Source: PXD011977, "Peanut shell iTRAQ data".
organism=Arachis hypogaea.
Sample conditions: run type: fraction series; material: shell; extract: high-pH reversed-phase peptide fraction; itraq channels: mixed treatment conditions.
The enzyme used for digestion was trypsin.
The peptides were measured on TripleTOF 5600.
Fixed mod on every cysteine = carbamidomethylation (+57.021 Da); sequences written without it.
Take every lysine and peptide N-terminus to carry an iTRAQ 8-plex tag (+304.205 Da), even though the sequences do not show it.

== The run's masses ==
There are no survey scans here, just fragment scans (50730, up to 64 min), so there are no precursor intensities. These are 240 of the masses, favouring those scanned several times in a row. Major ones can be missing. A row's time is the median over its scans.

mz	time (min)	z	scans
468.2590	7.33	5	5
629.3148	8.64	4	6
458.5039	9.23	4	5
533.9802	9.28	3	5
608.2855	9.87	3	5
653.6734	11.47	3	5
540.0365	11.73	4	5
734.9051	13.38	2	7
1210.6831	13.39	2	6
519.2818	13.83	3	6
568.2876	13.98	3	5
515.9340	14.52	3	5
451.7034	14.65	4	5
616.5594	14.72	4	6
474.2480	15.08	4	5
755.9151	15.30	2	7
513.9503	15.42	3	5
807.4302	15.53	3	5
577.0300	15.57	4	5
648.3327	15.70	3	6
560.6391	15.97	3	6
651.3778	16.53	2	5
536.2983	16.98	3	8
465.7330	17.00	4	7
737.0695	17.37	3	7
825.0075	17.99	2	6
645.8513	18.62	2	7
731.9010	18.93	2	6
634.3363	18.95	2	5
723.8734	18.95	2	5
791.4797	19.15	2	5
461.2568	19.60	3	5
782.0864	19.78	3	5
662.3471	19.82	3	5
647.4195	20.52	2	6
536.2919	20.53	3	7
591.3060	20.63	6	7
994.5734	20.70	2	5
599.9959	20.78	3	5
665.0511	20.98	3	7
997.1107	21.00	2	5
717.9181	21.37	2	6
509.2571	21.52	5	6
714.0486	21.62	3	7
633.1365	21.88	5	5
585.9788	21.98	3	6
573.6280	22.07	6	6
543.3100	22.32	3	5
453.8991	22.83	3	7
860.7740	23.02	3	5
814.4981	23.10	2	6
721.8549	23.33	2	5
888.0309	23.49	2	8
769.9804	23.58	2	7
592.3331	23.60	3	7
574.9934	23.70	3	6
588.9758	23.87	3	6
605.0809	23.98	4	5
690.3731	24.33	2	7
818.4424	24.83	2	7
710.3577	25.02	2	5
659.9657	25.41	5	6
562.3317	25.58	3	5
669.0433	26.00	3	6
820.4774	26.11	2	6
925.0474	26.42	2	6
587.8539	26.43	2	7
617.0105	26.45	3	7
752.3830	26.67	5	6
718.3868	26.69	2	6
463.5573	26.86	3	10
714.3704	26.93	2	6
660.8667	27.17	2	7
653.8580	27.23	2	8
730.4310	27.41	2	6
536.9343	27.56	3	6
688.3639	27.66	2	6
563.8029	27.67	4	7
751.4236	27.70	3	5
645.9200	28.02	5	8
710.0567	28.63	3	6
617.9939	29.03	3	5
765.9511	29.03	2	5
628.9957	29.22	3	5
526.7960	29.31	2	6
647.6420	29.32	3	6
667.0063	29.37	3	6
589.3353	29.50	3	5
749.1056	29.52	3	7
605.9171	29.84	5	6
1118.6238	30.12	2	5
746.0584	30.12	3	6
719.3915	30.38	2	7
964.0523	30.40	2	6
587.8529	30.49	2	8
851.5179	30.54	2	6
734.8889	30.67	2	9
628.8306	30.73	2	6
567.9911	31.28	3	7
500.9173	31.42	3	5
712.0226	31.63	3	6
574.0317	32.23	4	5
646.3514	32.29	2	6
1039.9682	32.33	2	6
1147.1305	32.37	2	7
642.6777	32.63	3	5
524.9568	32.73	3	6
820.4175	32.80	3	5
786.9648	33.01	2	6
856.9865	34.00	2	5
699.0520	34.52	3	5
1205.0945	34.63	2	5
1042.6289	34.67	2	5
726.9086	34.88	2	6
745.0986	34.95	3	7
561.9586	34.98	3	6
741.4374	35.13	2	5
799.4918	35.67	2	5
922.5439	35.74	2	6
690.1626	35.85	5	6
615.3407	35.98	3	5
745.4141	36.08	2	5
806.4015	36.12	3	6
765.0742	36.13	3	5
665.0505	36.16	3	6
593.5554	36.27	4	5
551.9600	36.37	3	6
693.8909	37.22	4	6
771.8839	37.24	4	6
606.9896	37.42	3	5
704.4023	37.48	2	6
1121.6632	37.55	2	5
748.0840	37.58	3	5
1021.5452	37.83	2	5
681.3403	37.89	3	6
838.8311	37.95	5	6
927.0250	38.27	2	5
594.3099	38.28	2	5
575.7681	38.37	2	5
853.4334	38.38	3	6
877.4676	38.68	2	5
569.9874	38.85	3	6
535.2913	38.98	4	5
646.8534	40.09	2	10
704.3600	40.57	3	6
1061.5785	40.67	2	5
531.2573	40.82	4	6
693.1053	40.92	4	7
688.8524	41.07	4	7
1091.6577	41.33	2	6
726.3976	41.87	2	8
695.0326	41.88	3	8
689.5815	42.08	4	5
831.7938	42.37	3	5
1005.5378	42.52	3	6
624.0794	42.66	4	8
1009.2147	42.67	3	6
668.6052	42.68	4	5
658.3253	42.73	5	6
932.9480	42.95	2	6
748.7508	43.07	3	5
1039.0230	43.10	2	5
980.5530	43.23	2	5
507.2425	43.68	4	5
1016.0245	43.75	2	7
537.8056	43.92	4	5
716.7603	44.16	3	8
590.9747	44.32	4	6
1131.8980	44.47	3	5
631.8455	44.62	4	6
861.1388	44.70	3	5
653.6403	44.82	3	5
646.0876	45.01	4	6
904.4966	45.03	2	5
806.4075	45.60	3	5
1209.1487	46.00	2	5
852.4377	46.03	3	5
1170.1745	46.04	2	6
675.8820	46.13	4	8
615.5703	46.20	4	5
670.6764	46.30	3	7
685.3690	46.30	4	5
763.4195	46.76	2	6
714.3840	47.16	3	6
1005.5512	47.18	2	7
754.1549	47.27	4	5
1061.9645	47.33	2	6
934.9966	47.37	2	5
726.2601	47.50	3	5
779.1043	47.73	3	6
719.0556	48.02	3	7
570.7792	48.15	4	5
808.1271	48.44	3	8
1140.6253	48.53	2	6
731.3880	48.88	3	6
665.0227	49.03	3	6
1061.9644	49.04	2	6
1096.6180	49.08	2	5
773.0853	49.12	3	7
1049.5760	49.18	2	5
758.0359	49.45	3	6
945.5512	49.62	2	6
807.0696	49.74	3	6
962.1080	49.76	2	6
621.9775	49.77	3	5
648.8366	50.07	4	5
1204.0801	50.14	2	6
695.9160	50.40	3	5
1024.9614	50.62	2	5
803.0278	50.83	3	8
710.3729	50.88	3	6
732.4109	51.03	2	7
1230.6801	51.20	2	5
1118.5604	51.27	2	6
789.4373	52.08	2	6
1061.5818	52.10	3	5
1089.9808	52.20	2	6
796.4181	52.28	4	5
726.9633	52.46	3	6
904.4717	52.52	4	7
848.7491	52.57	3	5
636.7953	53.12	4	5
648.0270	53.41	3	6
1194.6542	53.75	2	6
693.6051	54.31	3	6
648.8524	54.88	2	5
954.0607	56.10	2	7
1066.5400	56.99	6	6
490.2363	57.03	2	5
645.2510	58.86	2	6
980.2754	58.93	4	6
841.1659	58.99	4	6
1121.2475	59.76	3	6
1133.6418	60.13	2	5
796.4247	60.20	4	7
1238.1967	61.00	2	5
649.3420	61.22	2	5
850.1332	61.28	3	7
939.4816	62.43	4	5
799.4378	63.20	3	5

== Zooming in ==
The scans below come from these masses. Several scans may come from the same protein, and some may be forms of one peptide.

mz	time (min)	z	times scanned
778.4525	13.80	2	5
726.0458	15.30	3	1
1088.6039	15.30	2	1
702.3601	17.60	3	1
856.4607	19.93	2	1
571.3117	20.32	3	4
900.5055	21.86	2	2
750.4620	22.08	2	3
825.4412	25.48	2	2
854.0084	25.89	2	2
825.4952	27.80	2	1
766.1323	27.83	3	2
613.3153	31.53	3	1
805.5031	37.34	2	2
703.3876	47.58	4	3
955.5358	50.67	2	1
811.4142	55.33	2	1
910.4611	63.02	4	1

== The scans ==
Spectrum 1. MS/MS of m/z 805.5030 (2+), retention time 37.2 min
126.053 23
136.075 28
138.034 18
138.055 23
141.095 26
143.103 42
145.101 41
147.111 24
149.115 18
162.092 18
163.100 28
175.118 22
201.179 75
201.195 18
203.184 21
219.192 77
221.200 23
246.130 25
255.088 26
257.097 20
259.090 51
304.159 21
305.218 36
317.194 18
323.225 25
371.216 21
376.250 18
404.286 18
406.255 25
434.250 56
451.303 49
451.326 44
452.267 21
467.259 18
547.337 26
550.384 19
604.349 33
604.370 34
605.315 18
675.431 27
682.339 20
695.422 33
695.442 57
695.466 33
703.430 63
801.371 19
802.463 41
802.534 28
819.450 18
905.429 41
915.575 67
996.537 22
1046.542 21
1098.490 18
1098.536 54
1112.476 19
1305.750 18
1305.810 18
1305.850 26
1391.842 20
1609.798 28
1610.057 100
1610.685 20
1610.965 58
Peptide call: ELGVVLPFK [0.98]
Source protein: Serpin domain-containing protein (Ahy_A01g004462, A0A445EW59)
Fragment ions: y1+ at 451.326, y3+ at 695.442, b1+ at 434.250, b2+ at 547.337, b3+ at 604.370, b4+ at 703.430, b6+ at 915.575, a1+ at 406.255, a4+ at 675.431

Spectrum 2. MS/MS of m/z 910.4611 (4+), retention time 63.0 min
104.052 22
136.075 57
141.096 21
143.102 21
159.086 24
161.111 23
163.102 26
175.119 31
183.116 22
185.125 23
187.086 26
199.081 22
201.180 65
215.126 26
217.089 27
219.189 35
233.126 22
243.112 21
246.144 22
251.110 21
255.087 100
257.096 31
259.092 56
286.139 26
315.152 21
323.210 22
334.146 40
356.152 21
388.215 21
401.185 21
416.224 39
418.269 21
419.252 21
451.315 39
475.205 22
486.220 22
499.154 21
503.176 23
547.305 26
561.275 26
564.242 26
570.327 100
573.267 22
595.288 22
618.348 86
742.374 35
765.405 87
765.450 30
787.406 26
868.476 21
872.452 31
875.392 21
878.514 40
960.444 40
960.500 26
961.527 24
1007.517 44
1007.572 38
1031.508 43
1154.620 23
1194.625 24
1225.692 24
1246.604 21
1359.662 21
Peptide call: NQAFIEFADLNQAIAMISYYASSSEPAQVR [0.90]
Source protein: RRM domain-containing protein (Ahy_A07g034016, A0A445CAT4)
Fragment ions: y1+ at 175.119, y5+ at 570.327, y10+ at 1031.508, b1+ at 419.252, b2+ at 547.305, b3+ at 618.348, b4+ at 765.405, b5+ at 878.514, b7+ at 1154.620, immonium M at 104.052, immonium Y at 136.075

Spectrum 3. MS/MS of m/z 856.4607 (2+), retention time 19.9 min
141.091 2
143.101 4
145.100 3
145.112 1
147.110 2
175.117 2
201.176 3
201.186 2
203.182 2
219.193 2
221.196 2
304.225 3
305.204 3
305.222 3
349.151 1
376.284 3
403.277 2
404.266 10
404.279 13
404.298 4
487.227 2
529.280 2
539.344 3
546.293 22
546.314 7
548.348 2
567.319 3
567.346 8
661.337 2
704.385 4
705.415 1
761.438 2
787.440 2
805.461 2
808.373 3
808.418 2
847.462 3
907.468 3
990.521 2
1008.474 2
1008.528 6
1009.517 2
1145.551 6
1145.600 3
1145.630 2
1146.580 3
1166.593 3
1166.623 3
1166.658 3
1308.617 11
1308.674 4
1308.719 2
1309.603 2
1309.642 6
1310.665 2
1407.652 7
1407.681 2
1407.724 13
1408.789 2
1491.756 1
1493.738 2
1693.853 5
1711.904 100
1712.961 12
Peptide call: VYHTVFDSGNLR [0.99]
Source protein: Aspartic proteinase (Ahy_A09g045024, A0A445BLC4)
Fragment ions: y1+ at 175.117, y5+ at 546.293, y6+ at 661.337, y8+ at 907.468, y9+ at 1008.528, y10+ at 1145.551, y11+ at 1308.617, b1+ at 404.279, b2+ at 567.346, b4+ at 805.461, b7+ at 1166.623, b9+ at 1310.665, y5-NH3+ at 529.280, b4-H2O+ at 787.440, b10-NH3+ at 1407.681, a1+ at 376.284, a2+ at 539.344, precursor-H2O++ at 847.462, precursor+ at 1711.904

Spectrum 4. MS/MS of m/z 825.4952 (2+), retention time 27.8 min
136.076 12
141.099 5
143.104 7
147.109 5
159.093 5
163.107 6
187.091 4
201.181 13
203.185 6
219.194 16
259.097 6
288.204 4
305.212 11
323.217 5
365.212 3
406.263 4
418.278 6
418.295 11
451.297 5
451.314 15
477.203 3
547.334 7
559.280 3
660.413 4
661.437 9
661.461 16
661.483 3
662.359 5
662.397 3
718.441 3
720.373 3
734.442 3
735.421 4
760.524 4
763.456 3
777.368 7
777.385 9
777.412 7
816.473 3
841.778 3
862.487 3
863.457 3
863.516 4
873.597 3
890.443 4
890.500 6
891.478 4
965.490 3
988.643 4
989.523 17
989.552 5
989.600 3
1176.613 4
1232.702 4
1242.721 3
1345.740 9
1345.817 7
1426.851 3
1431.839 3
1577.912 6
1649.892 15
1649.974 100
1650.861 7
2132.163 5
Peptide call: IEDDIVPLK [0.99]
Source protein: Aspartic proteinase (Ahy_A09g045024, A0A445BLC4)
Fragment ions: y1+ at 451.314, y3+ at 661.461, y4+ at 760.524, y5+ at 873.597, y6+ at 988.643, y8+ at 1232.702, b1+ at 418.295, b2+ at 547.334, b3+ at 662.359, b4+ at 777.385, b6+ at 989.552, whole tag at 305.212

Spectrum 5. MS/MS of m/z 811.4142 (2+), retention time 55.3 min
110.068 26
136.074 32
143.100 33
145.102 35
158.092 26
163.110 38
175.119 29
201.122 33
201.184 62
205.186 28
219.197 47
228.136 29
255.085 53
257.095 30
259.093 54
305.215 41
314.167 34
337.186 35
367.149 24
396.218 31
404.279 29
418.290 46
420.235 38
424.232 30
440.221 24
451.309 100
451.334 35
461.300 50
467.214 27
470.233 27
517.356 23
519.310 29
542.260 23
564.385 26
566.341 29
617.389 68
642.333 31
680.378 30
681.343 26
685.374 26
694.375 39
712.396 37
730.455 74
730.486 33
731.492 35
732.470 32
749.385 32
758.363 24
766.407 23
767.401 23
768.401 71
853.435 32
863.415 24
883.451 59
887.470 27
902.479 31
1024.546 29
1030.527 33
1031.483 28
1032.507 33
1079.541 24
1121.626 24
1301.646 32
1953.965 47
Peptide call: unidentified

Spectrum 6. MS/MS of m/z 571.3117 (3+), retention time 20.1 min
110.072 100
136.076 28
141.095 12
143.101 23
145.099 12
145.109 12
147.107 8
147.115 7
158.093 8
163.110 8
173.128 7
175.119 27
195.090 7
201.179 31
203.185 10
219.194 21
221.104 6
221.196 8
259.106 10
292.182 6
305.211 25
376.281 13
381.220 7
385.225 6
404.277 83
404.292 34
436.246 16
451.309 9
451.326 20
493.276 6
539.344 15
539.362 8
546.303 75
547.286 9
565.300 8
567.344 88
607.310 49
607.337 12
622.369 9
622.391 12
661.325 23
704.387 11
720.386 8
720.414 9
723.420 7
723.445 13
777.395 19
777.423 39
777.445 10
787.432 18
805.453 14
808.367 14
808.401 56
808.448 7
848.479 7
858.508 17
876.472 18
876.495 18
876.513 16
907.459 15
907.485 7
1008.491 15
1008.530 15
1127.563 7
The same neutral mass as scan 3, in a different charge state and at about the same time. Recurring here: scan 3's b1+, b2+, b4+, y1+, y5+, y6+, y8+ and y9+.
Peptide call: VYHTVFDSGNLR [0.99]
Source protein: Aspartic proteinase (Ahy_A09g045024, A0A445BLC4)
Fragment ions: y1+ at 175.119, y5+ at 546.303, y6+ at 661.325, y7+ at 808.401, y8+ at 907.459, y9+ at 1008.530, b1+ at 404.277, b2+ at 567.344, b4+ at 805.453, y1-NH3+ at 158.093, y3-NH3+ at 385.225, y10-H2O+ at 1127.563, b4-H2O+ at 787.432, a1+ at 376.281, a2+ at 539.344, precursor-H2O+++ at 565.300, int(SGN) at 259.106, immonium H at 110.072, immonium Y at 136.076, whole tag at 305.211

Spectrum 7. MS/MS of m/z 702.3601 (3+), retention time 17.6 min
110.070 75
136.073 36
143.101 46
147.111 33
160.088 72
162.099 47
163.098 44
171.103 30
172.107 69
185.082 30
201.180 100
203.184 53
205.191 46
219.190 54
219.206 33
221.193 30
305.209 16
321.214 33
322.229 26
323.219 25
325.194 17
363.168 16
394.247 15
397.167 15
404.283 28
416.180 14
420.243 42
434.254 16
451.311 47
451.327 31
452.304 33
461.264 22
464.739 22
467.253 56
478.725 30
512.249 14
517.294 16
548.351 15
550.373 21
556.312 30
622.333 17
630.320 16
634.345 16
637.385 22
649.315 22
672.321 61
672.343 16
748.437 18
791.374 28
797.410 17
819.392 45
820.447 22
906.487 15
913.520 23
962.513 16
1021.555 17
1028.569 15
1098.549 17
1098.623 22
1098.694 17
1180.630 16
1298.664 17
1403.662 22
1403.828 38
Peptide call: DHDFHLLDGNSVK [0.75]; alternatively another sequence or form [0.25]
Source protein: Serpin domain-containing protein (Ahy_A01g004462, A0A445EW59), if the peptide is right
Fragment ions: y1+ at 451.311, y2+ at 550.373, b1+ at 420.243, b3+ at 672.321, b4+ at 819.392, b5++ at 478.725, b8++ at 649.315, y6-NH3+ at 906.487, immonium H at 110.070, whole tag at 305.209

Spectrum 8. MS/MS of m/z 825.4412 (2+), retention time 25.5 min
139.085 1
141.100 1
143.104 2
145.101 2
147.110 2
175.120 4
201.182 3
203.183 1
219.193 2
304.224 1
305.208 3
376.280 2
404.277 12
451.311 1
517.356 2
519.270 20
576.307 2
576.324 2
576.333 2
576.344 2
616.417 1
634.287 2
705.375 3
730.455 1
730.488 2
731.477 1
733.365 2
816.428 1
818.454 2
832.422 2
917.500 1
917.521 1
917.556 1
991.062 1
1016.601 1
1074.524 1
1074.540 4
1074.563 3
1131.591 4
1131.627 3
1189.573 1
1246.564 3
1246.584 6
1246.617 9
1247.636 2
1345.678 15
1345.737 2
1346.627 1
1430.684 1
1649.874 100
Peptide call: VGDELVVDGGMVR [0.99]
Source protein: Pyruvate kinase (Ahy_A09g043544, A0A445BII9)
Fragment ions: y1+ at 175.120, y5+ at 519.270, y6+ at 634.287, y7+ at 733.365, y8+ at 832.422, y10+ at 1074.563, y11+ at 1189.573, y12+ at 1246.617, b1+ at 404.277, b3+ at 576.333, b4+ at 705.375, b5+ at 818.454, b6+ at 917.521, b7+ at 1016.601, b8+ at 1131.627, a1+ at 376.280, precursor-H2O++ at 816.428, precursor+ at 1649.874

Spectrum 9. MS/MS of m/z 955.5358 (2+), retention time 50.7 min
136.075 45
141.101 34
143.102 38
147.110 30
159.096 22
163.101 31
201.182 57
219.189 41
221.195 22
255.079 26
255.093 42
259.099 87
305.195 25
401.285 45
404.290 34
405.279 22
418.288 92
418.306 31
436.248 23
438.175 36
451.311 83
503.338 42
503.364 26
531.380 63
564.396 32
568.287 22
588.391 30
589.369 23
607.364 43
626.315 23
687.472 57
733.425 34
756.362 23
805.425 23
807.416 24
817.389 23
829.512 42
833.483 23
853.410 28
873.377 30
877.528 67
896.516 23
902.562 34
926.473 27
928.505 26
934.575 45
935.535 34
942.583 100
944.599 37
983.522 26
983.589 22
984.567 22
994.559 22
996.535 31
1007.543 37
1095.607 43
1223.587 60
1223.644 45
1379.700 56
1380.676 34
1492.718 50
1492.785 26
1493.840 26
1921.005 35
Peptide call: LLGVSEGASFEDILR [0.90]
Source protein: Protein CHAPERONE-LIKE PROTEIN OF POR1 (Ahy_B09g099709, A0A444XUI6)
Fragment ions: y3+ at 401.285, y11+ at 1223.587, y13+ at 1379.700, y14+ at 1492.785, b2+ at 531.380, b3+ at 588.391, b4+ at 687.472

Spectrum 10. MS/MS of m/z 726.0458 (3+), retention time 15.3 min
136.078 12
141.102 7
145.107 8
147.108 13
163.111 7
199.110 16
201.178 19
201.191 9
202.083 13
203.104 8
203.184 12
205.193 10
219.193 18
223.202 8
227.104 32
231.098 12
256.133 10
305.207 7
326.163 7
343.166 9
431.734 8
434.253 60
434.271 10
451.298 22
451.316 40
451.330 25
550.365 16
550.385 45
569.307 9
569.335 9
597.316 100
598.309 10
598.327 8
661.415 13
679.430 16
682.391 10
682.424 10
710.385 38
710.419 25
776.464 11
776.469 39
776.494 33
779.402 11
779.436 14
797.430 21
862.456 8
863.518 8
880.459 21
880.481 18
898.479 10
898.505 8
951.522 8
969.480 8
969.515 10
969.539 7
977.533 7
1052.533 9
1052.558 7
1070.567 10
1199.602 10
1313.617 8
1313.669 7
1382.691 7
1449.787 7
Peptide call: EYISTATENSPEVK [0.99]
Source protein: Protein FATTY ACID EXPORT 3 (Ahy_A04g018754, A0A445DEH9)
Fragment ions: y1+ at 451.316, y2+ at 550.385, y3+ at 679.430, y5+ at 863.518, b1+ at 434.253, b2+ at 597.316, b4+ at 797.430, b5+ at 898.479, b6+ at 969.515, b7+ at 1070.567, b8+ at 1199.602, b9+ at 1313.669, y3-H2O+ at 661.415, b5-H2O+ at 880.481, b7-H2O+ at 1052.558, b10-H2O+ at 1382.691, int(NS) at 202.083, int(TE-CO) at 203.104, int(PE) at 227.104, int(TE) at 231.098, immonium Y at 136.078

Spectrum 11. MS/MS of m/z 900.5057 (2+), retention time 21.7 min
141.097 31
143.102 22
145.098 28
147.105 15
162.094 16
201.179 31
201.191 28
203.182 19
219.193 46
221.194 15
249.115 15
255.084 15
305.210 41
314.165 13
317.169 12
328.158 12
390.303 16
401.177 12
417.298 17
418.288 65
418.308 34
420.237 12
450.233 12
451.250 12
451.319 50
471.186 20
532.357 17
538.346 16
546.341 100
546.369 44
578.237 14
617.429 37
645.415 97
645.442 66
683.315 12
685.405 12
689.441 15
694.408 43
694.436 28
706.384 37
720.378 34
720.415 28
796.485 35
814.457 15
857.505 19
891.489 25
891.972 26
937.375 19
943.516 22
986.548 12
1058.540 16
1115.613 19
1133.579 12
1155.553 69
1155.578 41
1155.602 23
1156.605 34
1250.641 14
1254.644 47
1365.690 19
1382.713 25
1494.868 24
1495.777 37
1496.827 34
Peptide call: LQVPDEEFSK [0.99]
Source protein: Glycerol-3-phosphate acyltransferase RAM2 (Ahy_B09g098433, A0A444XR76)
Fragment ions: y1+ at 451.319, y2+ at 538.346, y4+ at 814.457, y5+ at 943.516, y6+ at 1058.540, y7+ at 1155.578, y8+ at 1254.644, y9+ at 1382.713, b1+ at 418.288, b3+ at 645.415, b5+ at 857.505, b6+ at 986.548, y9-NH3+ at 1365.690, a1+ at 390.303, a3+ at 617.429, precursor-H2O++ at 891.489, whole tag at 305.210

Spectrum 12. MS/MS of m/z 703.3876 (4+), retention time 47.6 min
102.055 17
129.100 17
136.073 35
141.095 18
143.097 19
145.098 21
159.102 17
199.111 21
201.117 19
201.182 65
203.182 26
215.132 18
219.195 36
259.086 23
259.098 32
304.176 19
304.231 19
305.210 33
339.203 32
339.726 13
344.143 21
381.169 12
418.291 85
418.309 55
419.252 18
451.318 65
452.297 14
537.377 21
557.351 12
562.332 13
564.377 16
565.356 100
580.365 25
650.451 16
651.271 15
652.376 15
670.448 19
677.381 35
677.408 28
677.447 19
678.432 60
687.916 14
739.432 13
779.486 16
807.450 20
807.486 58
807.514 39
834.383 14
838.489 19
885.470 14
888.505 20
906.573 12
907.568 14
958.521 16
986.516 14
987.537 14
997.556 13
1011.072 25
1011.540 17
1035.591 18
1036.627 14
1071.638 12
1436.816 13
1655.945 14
Peptide call: LFLEVETGQDFRPIALPEK [0.99]
Source protein: Glycerol-3-phosphate acyltransferase RAM2 (Ahy_B09g098433, A0A444XR76)
Fragment ions: y1+ at 451.318, y2+ at 580.365, y3+ at 677.408, y3++ at 339.203, y9++ at 687.916, y13++ at 888.505, b1+ at 418.291, b2+ at 565.356, b3+ at 678.432, b4+ at 807.486, b5+ at 906.573, b6+ at 1035.591, b15++ at 1011.072, a2+ at 537.377, a3+ at 650.451, immonium E at 102.055, whole tag at 305.210

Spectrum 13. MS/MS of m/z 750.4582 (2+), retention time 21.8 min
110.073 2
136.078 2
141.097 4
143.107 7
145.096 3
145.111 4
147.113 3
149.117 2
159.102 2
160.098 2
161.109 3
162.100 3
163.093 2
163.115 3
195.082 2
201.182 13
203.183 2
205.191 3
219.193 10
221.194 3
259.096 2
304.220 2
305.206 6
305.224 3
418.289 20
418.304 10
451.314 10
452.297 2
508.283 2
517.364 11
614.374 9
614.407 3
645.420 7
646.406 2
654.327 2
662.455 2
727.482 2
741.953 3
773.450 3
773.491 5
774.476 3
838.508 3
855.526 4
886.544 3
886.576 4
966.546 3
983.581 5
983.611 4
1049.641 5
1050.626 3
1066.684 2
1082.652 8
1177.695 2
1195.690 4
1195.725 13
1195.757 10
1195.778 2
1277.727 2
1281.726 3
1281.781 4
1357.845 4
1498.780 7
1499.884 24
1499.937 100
Peptide call: LVQQLYK [0.95]
Source protein: ACT domain-containing protein (Ahy_A03g010705, A0A445DN93)
Fragment ions: y1+ at 451.314, y2+ at 614.374, y4+ at 855.526, y5+ at 983.581, y6+ at 1082.652, b1+ at 418.304, b2+ at 517.364, b3+ at 645.420, b4+ at 773.491, b5+ at 886.576, b6+ at 1049.641, y4-NH3+ at 838.508, y5-NH3+ at 966.546, precursor-NH3++ at 741.953, precursor+ at 1499.937, immonium Y at 136.078

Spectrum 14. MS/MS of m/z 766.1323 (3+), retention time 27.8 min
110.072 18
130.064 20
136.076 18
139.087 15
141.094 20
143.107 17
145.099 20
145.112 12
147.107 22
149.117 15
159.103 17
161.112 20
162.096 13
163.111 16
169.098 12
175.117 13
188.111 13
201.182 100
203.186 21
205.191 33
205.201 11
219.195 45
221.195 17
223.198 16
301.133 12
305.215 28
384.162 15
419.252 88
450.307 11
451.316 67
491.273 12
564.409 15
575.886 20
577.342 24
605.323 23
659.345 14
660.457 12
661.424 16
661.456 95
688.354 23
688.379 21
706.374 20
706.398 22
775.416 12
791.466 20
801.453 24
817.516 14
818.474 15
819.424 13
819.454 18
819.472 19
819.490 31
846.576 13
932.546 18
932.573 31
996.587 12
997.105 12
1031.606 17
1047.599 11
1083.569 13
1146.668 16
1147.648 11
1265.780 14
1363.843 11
Peptide call: NWTLIVDGKPIK [0.90]; alternatively NWTLLVDGKPIK [0.05]
The sequence fits with Ile and with Leu.
Source protein: Bet v I/Major latex protein domain-containing protein (Ahy_A07g031749, A0A445C4Z4)
Fragment ions (first sequence): y1+ at 451.316, y2+ at 564.409, y3+ at 661.456, y5++ at 575.886, y6+ at 1265.780, b1+ at 419.252, b2+ at 605.323, b3+ at 706.374, b4+ at 819.472, b5+ at 932.546, b6+ at 1031.606, b7+ at 1146.668, b9++ at 818.474, b3-H2O+ at 688.379, b4-H2O+ at 801.453, a2+ at 577.342, a4+ at 791.466

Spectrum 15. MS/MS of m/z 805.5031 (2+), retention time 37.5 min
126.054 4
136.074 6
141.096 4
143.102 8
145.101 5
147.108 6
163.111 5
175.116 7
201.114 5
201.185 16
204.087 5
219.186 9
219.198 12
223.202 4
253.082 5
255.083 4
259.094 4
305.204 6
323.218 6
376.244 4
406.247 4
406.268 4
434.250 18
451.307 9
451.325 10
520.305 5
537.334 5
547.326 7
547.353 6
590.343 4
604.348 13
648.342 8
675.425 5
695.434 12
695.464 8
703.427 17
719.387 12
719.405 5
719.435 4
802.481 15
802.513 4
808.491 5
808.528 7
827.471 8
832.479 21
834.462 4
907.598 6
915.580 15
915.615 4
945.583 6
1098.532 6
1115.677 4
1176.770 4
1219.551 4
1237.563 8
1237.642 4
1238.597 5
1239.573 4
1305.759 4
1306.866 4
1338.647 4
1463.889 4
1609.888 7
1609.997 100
The same precursor as scan 1 and at about the same time. Shared peaks include scan 1's b1+, b4+, b6+, y1+ and y3+.
Peptide call: ELGVVLPFK [0.99]
Source protein: Serpin domain-containing protein (Ahy_A01g004462, A0A445EW59)
Fragment ions: y1+ at 451.325, y3+ at 695.434, y4+ at 808.528, y5+ at 907.598, y8+ at 1176.770, b1+ at 434.250, b4+ at 703.427, b5+ at 802.513, b6+ at 915.580, a1+ at 406.268

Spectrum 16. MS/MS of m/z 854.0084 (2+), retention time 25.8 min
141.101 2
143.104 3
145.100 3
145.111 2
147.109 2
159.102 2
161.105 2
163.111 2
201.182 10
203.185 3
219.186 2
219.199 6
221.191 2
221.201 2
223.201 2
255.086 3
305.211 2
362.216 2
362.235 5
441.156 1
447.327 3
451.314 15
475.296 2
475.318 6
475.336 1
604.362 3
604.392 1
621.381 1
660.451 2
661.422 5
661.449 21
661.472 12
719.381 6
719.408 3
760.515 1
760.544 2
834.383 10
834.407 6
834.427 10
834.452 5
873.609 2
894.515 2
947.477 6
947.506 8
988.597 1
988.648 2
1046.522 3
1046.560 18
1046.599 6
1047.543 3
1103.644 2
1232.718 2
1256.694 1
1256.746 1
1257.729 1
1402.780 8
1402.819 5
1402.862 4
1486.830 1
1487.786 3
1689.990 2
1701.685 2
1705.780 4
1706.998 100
Against scan 4, this peptide measures about 57.03 Da heavier. The peaks in common include that scan's y1+, y3+, y4+, y5+, y6+ and y8+. Moved by the same mass: scan 4's b1+ to 475.318 (b2+ here), b2+ to 604.362 (b3+ here), b3+ to 719.381 (b4+ here), b4+ to 834.407 (b5+ here), b6+ to 1046.560 (b7+ here).
Peptide call: GIEDDIVPLK [0.99]
Source protein: Aspartic proteinase (Ahy_A09g045024, A0A445BLC4)
Fragment ions: y1+ at 451.314, y3+ at 661.449, y4+ at 760.515, y5+ at 873.609, y6+ at 988.648, y7+ at 1103.644, y8+ at 1232.718, b1+ at 362.235, b2+ at 475.318, b3+ at 604.362, b4+ at 719.381, b5+ at 834.407, b6+ at 947.506, b7+ at 1046.560, b9+ at 1256.694, a2+ at 447.327, precursor+ at 1706.998, whole tag at 305.211

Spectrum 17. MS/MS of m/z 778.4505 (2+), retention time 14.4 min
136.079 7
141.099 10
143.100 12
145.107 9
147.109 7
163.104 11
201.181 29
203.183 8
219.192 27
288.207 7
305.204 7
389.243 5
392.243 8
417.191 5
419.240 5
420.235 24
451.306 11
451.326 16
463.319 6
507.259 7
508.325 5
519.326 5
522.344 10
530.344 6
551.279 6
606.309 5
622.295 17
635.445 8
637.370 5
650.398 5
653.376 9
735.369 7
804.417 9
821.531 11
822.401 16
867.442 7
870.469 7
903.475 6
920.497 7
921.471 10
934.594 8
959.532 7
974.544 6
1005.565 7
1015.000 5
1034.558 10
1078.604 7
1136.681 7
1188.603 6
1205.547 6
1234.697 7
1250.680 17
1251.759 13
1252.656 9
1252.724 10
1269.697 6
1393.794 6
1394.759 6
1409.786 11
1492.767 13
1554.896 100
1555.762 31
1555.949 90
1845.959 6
Peptide call: DSDISVIAK [0.99]
Source protein: Pyruvate kinase (Ahy_A09g043544, A0A445BII9)
Fragment ions: y1+ at 451.326, y2+ at 522.344, y3+ at 635.445, y5+ at 821.531, y8+ at 1136.681, b1+ at 420.235, b2+ at 507.259, b3+ at 622.295, b4+ at 735.369, b5+ at 822.401, b6+ at 921.471, b7+ at 1034.558, b5-H2O+ at 804.417, b6-H2O+ at 903.475, a1+ at 392.243

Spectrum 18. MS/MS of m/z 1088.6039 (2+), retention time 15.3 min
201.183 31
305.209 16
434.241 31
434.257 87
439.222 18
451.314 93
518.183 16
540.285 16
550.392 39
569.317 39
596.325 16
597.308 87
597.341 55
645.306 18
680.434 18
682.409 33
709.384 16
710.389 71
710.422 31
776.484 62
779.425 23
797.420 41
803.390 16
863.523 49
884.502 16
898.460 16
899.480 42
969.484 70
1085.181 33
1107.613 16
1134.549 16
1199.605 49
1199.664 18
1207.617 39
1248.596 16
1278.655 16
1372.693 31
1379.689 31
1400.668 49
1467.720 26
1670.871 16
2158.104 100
Same neutral mass as scan 10, in a different charge state and at about the same time. Recurring here: scan 10's b1+, b2+, b4+, b5+, b8+, y1+, y2+ and y5+.
Peptide call: EYISTATENSPEVK [0.99]
Source protein: Protein FATTY ACID EXPORT 3 (Ahy_A04g018754, A0A445DEH9)
Fragment ions: y1+ at 451.314, y2+ at 550.392, y4+ at 776.484, y5+ at 863.523, y8+ at 1207.617, y9+ at 1278.655, b1+ at 434.257, b2+ at 597.308, b3+ at 710.389, b4+ at 797.420, b5+ at 898.460, b8+ at 1199.605, b10+ at 1400.668, b4-H2O+ at 779.425, a2+ at 569.317, a3+ at 682.409, whole tag at 305.209

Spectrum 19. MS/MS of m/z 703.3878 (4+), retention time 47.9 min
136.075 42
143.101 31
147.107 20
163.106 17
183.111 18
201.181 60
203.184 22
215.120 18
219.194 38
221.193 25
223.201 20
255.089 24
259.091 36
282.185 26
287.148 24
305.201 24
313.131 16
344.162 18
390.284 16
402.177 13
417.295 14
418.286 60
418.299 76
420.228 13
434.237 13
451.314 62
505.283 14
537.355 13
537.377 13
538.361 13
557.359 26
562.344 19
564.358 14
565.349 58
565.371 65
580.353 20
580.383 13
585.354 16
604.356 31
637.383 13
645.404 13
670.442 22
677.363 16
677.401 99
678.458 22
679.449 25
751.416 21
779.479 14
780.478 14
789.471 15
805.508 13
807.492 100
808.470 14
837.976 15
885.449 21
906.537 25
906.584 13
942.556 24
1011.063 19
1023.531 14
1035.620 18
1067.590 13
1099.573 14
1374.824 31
Same precursor as scan 12 and at about the same time. The peaks in common include that scan's b1+, b4+, b15++, y1+, y2+ and y3+.
Peptide call: LFLEVETGQDFRPIALPEK [0.99]
Source protein: Glycerol-3-phosphate acyltransferase RAM2 (Ahy_B09g098433, A0A444XR76)
Fragment ions: y1+ at 451.314, y2+ at 580.353, y3+ at 677.401, y9+ at 1374.824, y12++ at 837.976, b1+ at 418.299, b2+ at 565.371, b3+ at 678.458, b4+ at 807.492, b6+ at 1035.620, b15++ at 1011.063, b16++ at 1067.590, y2-H2O+ at 562.344, b4-H2O+ at 789.471, a2+ at 537.377

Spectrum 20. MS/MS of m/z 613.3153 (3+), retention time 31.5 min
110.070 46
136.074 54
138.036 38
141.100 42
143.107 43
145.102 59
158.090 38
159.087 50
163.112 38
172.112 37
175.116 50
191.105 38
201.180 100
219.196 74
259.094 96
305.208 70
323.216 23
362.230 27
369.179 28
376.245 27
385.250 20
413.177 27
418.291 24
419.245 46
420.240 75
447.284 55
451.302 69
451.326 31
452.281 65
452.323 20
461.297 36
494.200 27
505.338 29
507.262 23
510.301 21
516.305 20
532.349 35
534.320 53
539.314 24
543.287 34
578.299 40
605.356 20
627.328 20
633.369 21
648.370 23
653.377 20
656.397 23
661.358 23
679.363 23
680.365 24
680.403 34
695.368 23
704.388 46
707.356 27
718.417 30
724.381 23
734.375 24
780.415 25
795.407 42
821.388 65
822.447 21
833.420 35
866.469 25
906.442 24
Peptide call: unknown

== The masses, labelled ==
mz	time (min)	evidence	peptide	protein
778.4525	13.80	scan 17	DSDISVIAK	Pyruvate kinase (A0A445BII9)
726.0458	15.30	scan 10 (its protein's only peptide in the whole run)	EYISTATENSPEVK	Protein FATTY ACID EXPORT 3 (A0A445DEH9) (rests on one peptide)
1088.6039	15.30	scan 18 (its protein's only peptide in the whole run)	EYISTATENSPEVK	Protein FATTY ACID EXPORT 3 (A0A445DEH9) (rests on one peptide)
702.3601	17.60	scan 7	DHDFHLLDGNSVK (uncertain)	Serpin domain-containing protein (A0A445EW59), if the peptide is right
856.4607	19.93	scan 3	VYHTVFDSGNLR	Aspartic proteinase (A0A445BLC4)
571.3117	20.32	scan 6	VYHTVFDSGNLR	Aspartic proteinase (A0A445BLC4)
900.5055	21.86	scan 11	LQVPDEEFSK	Glycerol-3-phosphate acyltransferase RAM2 (A0A444XR76)
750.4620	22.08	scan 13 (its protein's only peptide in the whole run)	LVQQLYK	ACT domain-containing protein (A0A445DN93) (rests on one peptide)
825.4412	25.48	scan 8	VGDELVVDGGMVR	Pyruvate kinase (A0A445BII9)
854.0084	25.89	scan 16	GIEDDIVPLK	Aspartic proteinase (A0A445BLC4)
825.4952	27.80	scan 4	IEDDIVPLK	Aspartic proteinase (A0A445BLC4)
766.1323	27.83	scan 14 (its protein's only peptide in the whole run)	NWTLIVDGKPIK	Bet v I/Major latex protein domain-containing protein (A0A445C4Z4) (rests on one peptide)
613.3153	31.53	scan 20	unknown	-
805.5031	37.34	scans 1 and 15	ELGVVLPFK	Serpin domain-containing protein (A0A445EW59)
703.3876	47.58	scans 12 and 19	LFLEVETGQDFRPIALPEK	Glycerol-3-phosphate acyltransferase RAM2 (A0A444XR76)
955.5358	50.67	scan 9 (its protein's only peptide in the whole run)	LLGVSEGASFEDILR	Protein CHAPERONE-LIKE PROTEIN OF POR1 (A0A444XUI6) (rests on one peptide)
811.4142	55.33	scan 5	unknown	-
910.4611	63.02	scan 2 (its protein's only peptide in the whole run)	NQAFIEFADLNQAIAMISYYASSSEPAQVR	RRM domain-containing protein (A0A445CAT4) (rests on one peptide)

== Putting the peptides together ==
- Scans 3, 4, 6 and 16: 3 peptides of Aspartic proteinase (Ahy_A09g045024, A0A445BLC4). These scans cover residues 70-79 and 490-501 of its 508 residues.
- Scans 8 and 17: 2 peptides of Pyruvate kinase (Ahy_A09g043544, A0A445BII9). These scans cover residues 265-277 and 366-374 of its 626 residues.
- Scans 11, 12 and 19: 2 peptides of Glycerol-3-phosphate acyltransferase RAM2 (Ahy_B09g098433, A0A444XR76). These scans cover residues 662-680 and 1032-1041 of its 1629 residues.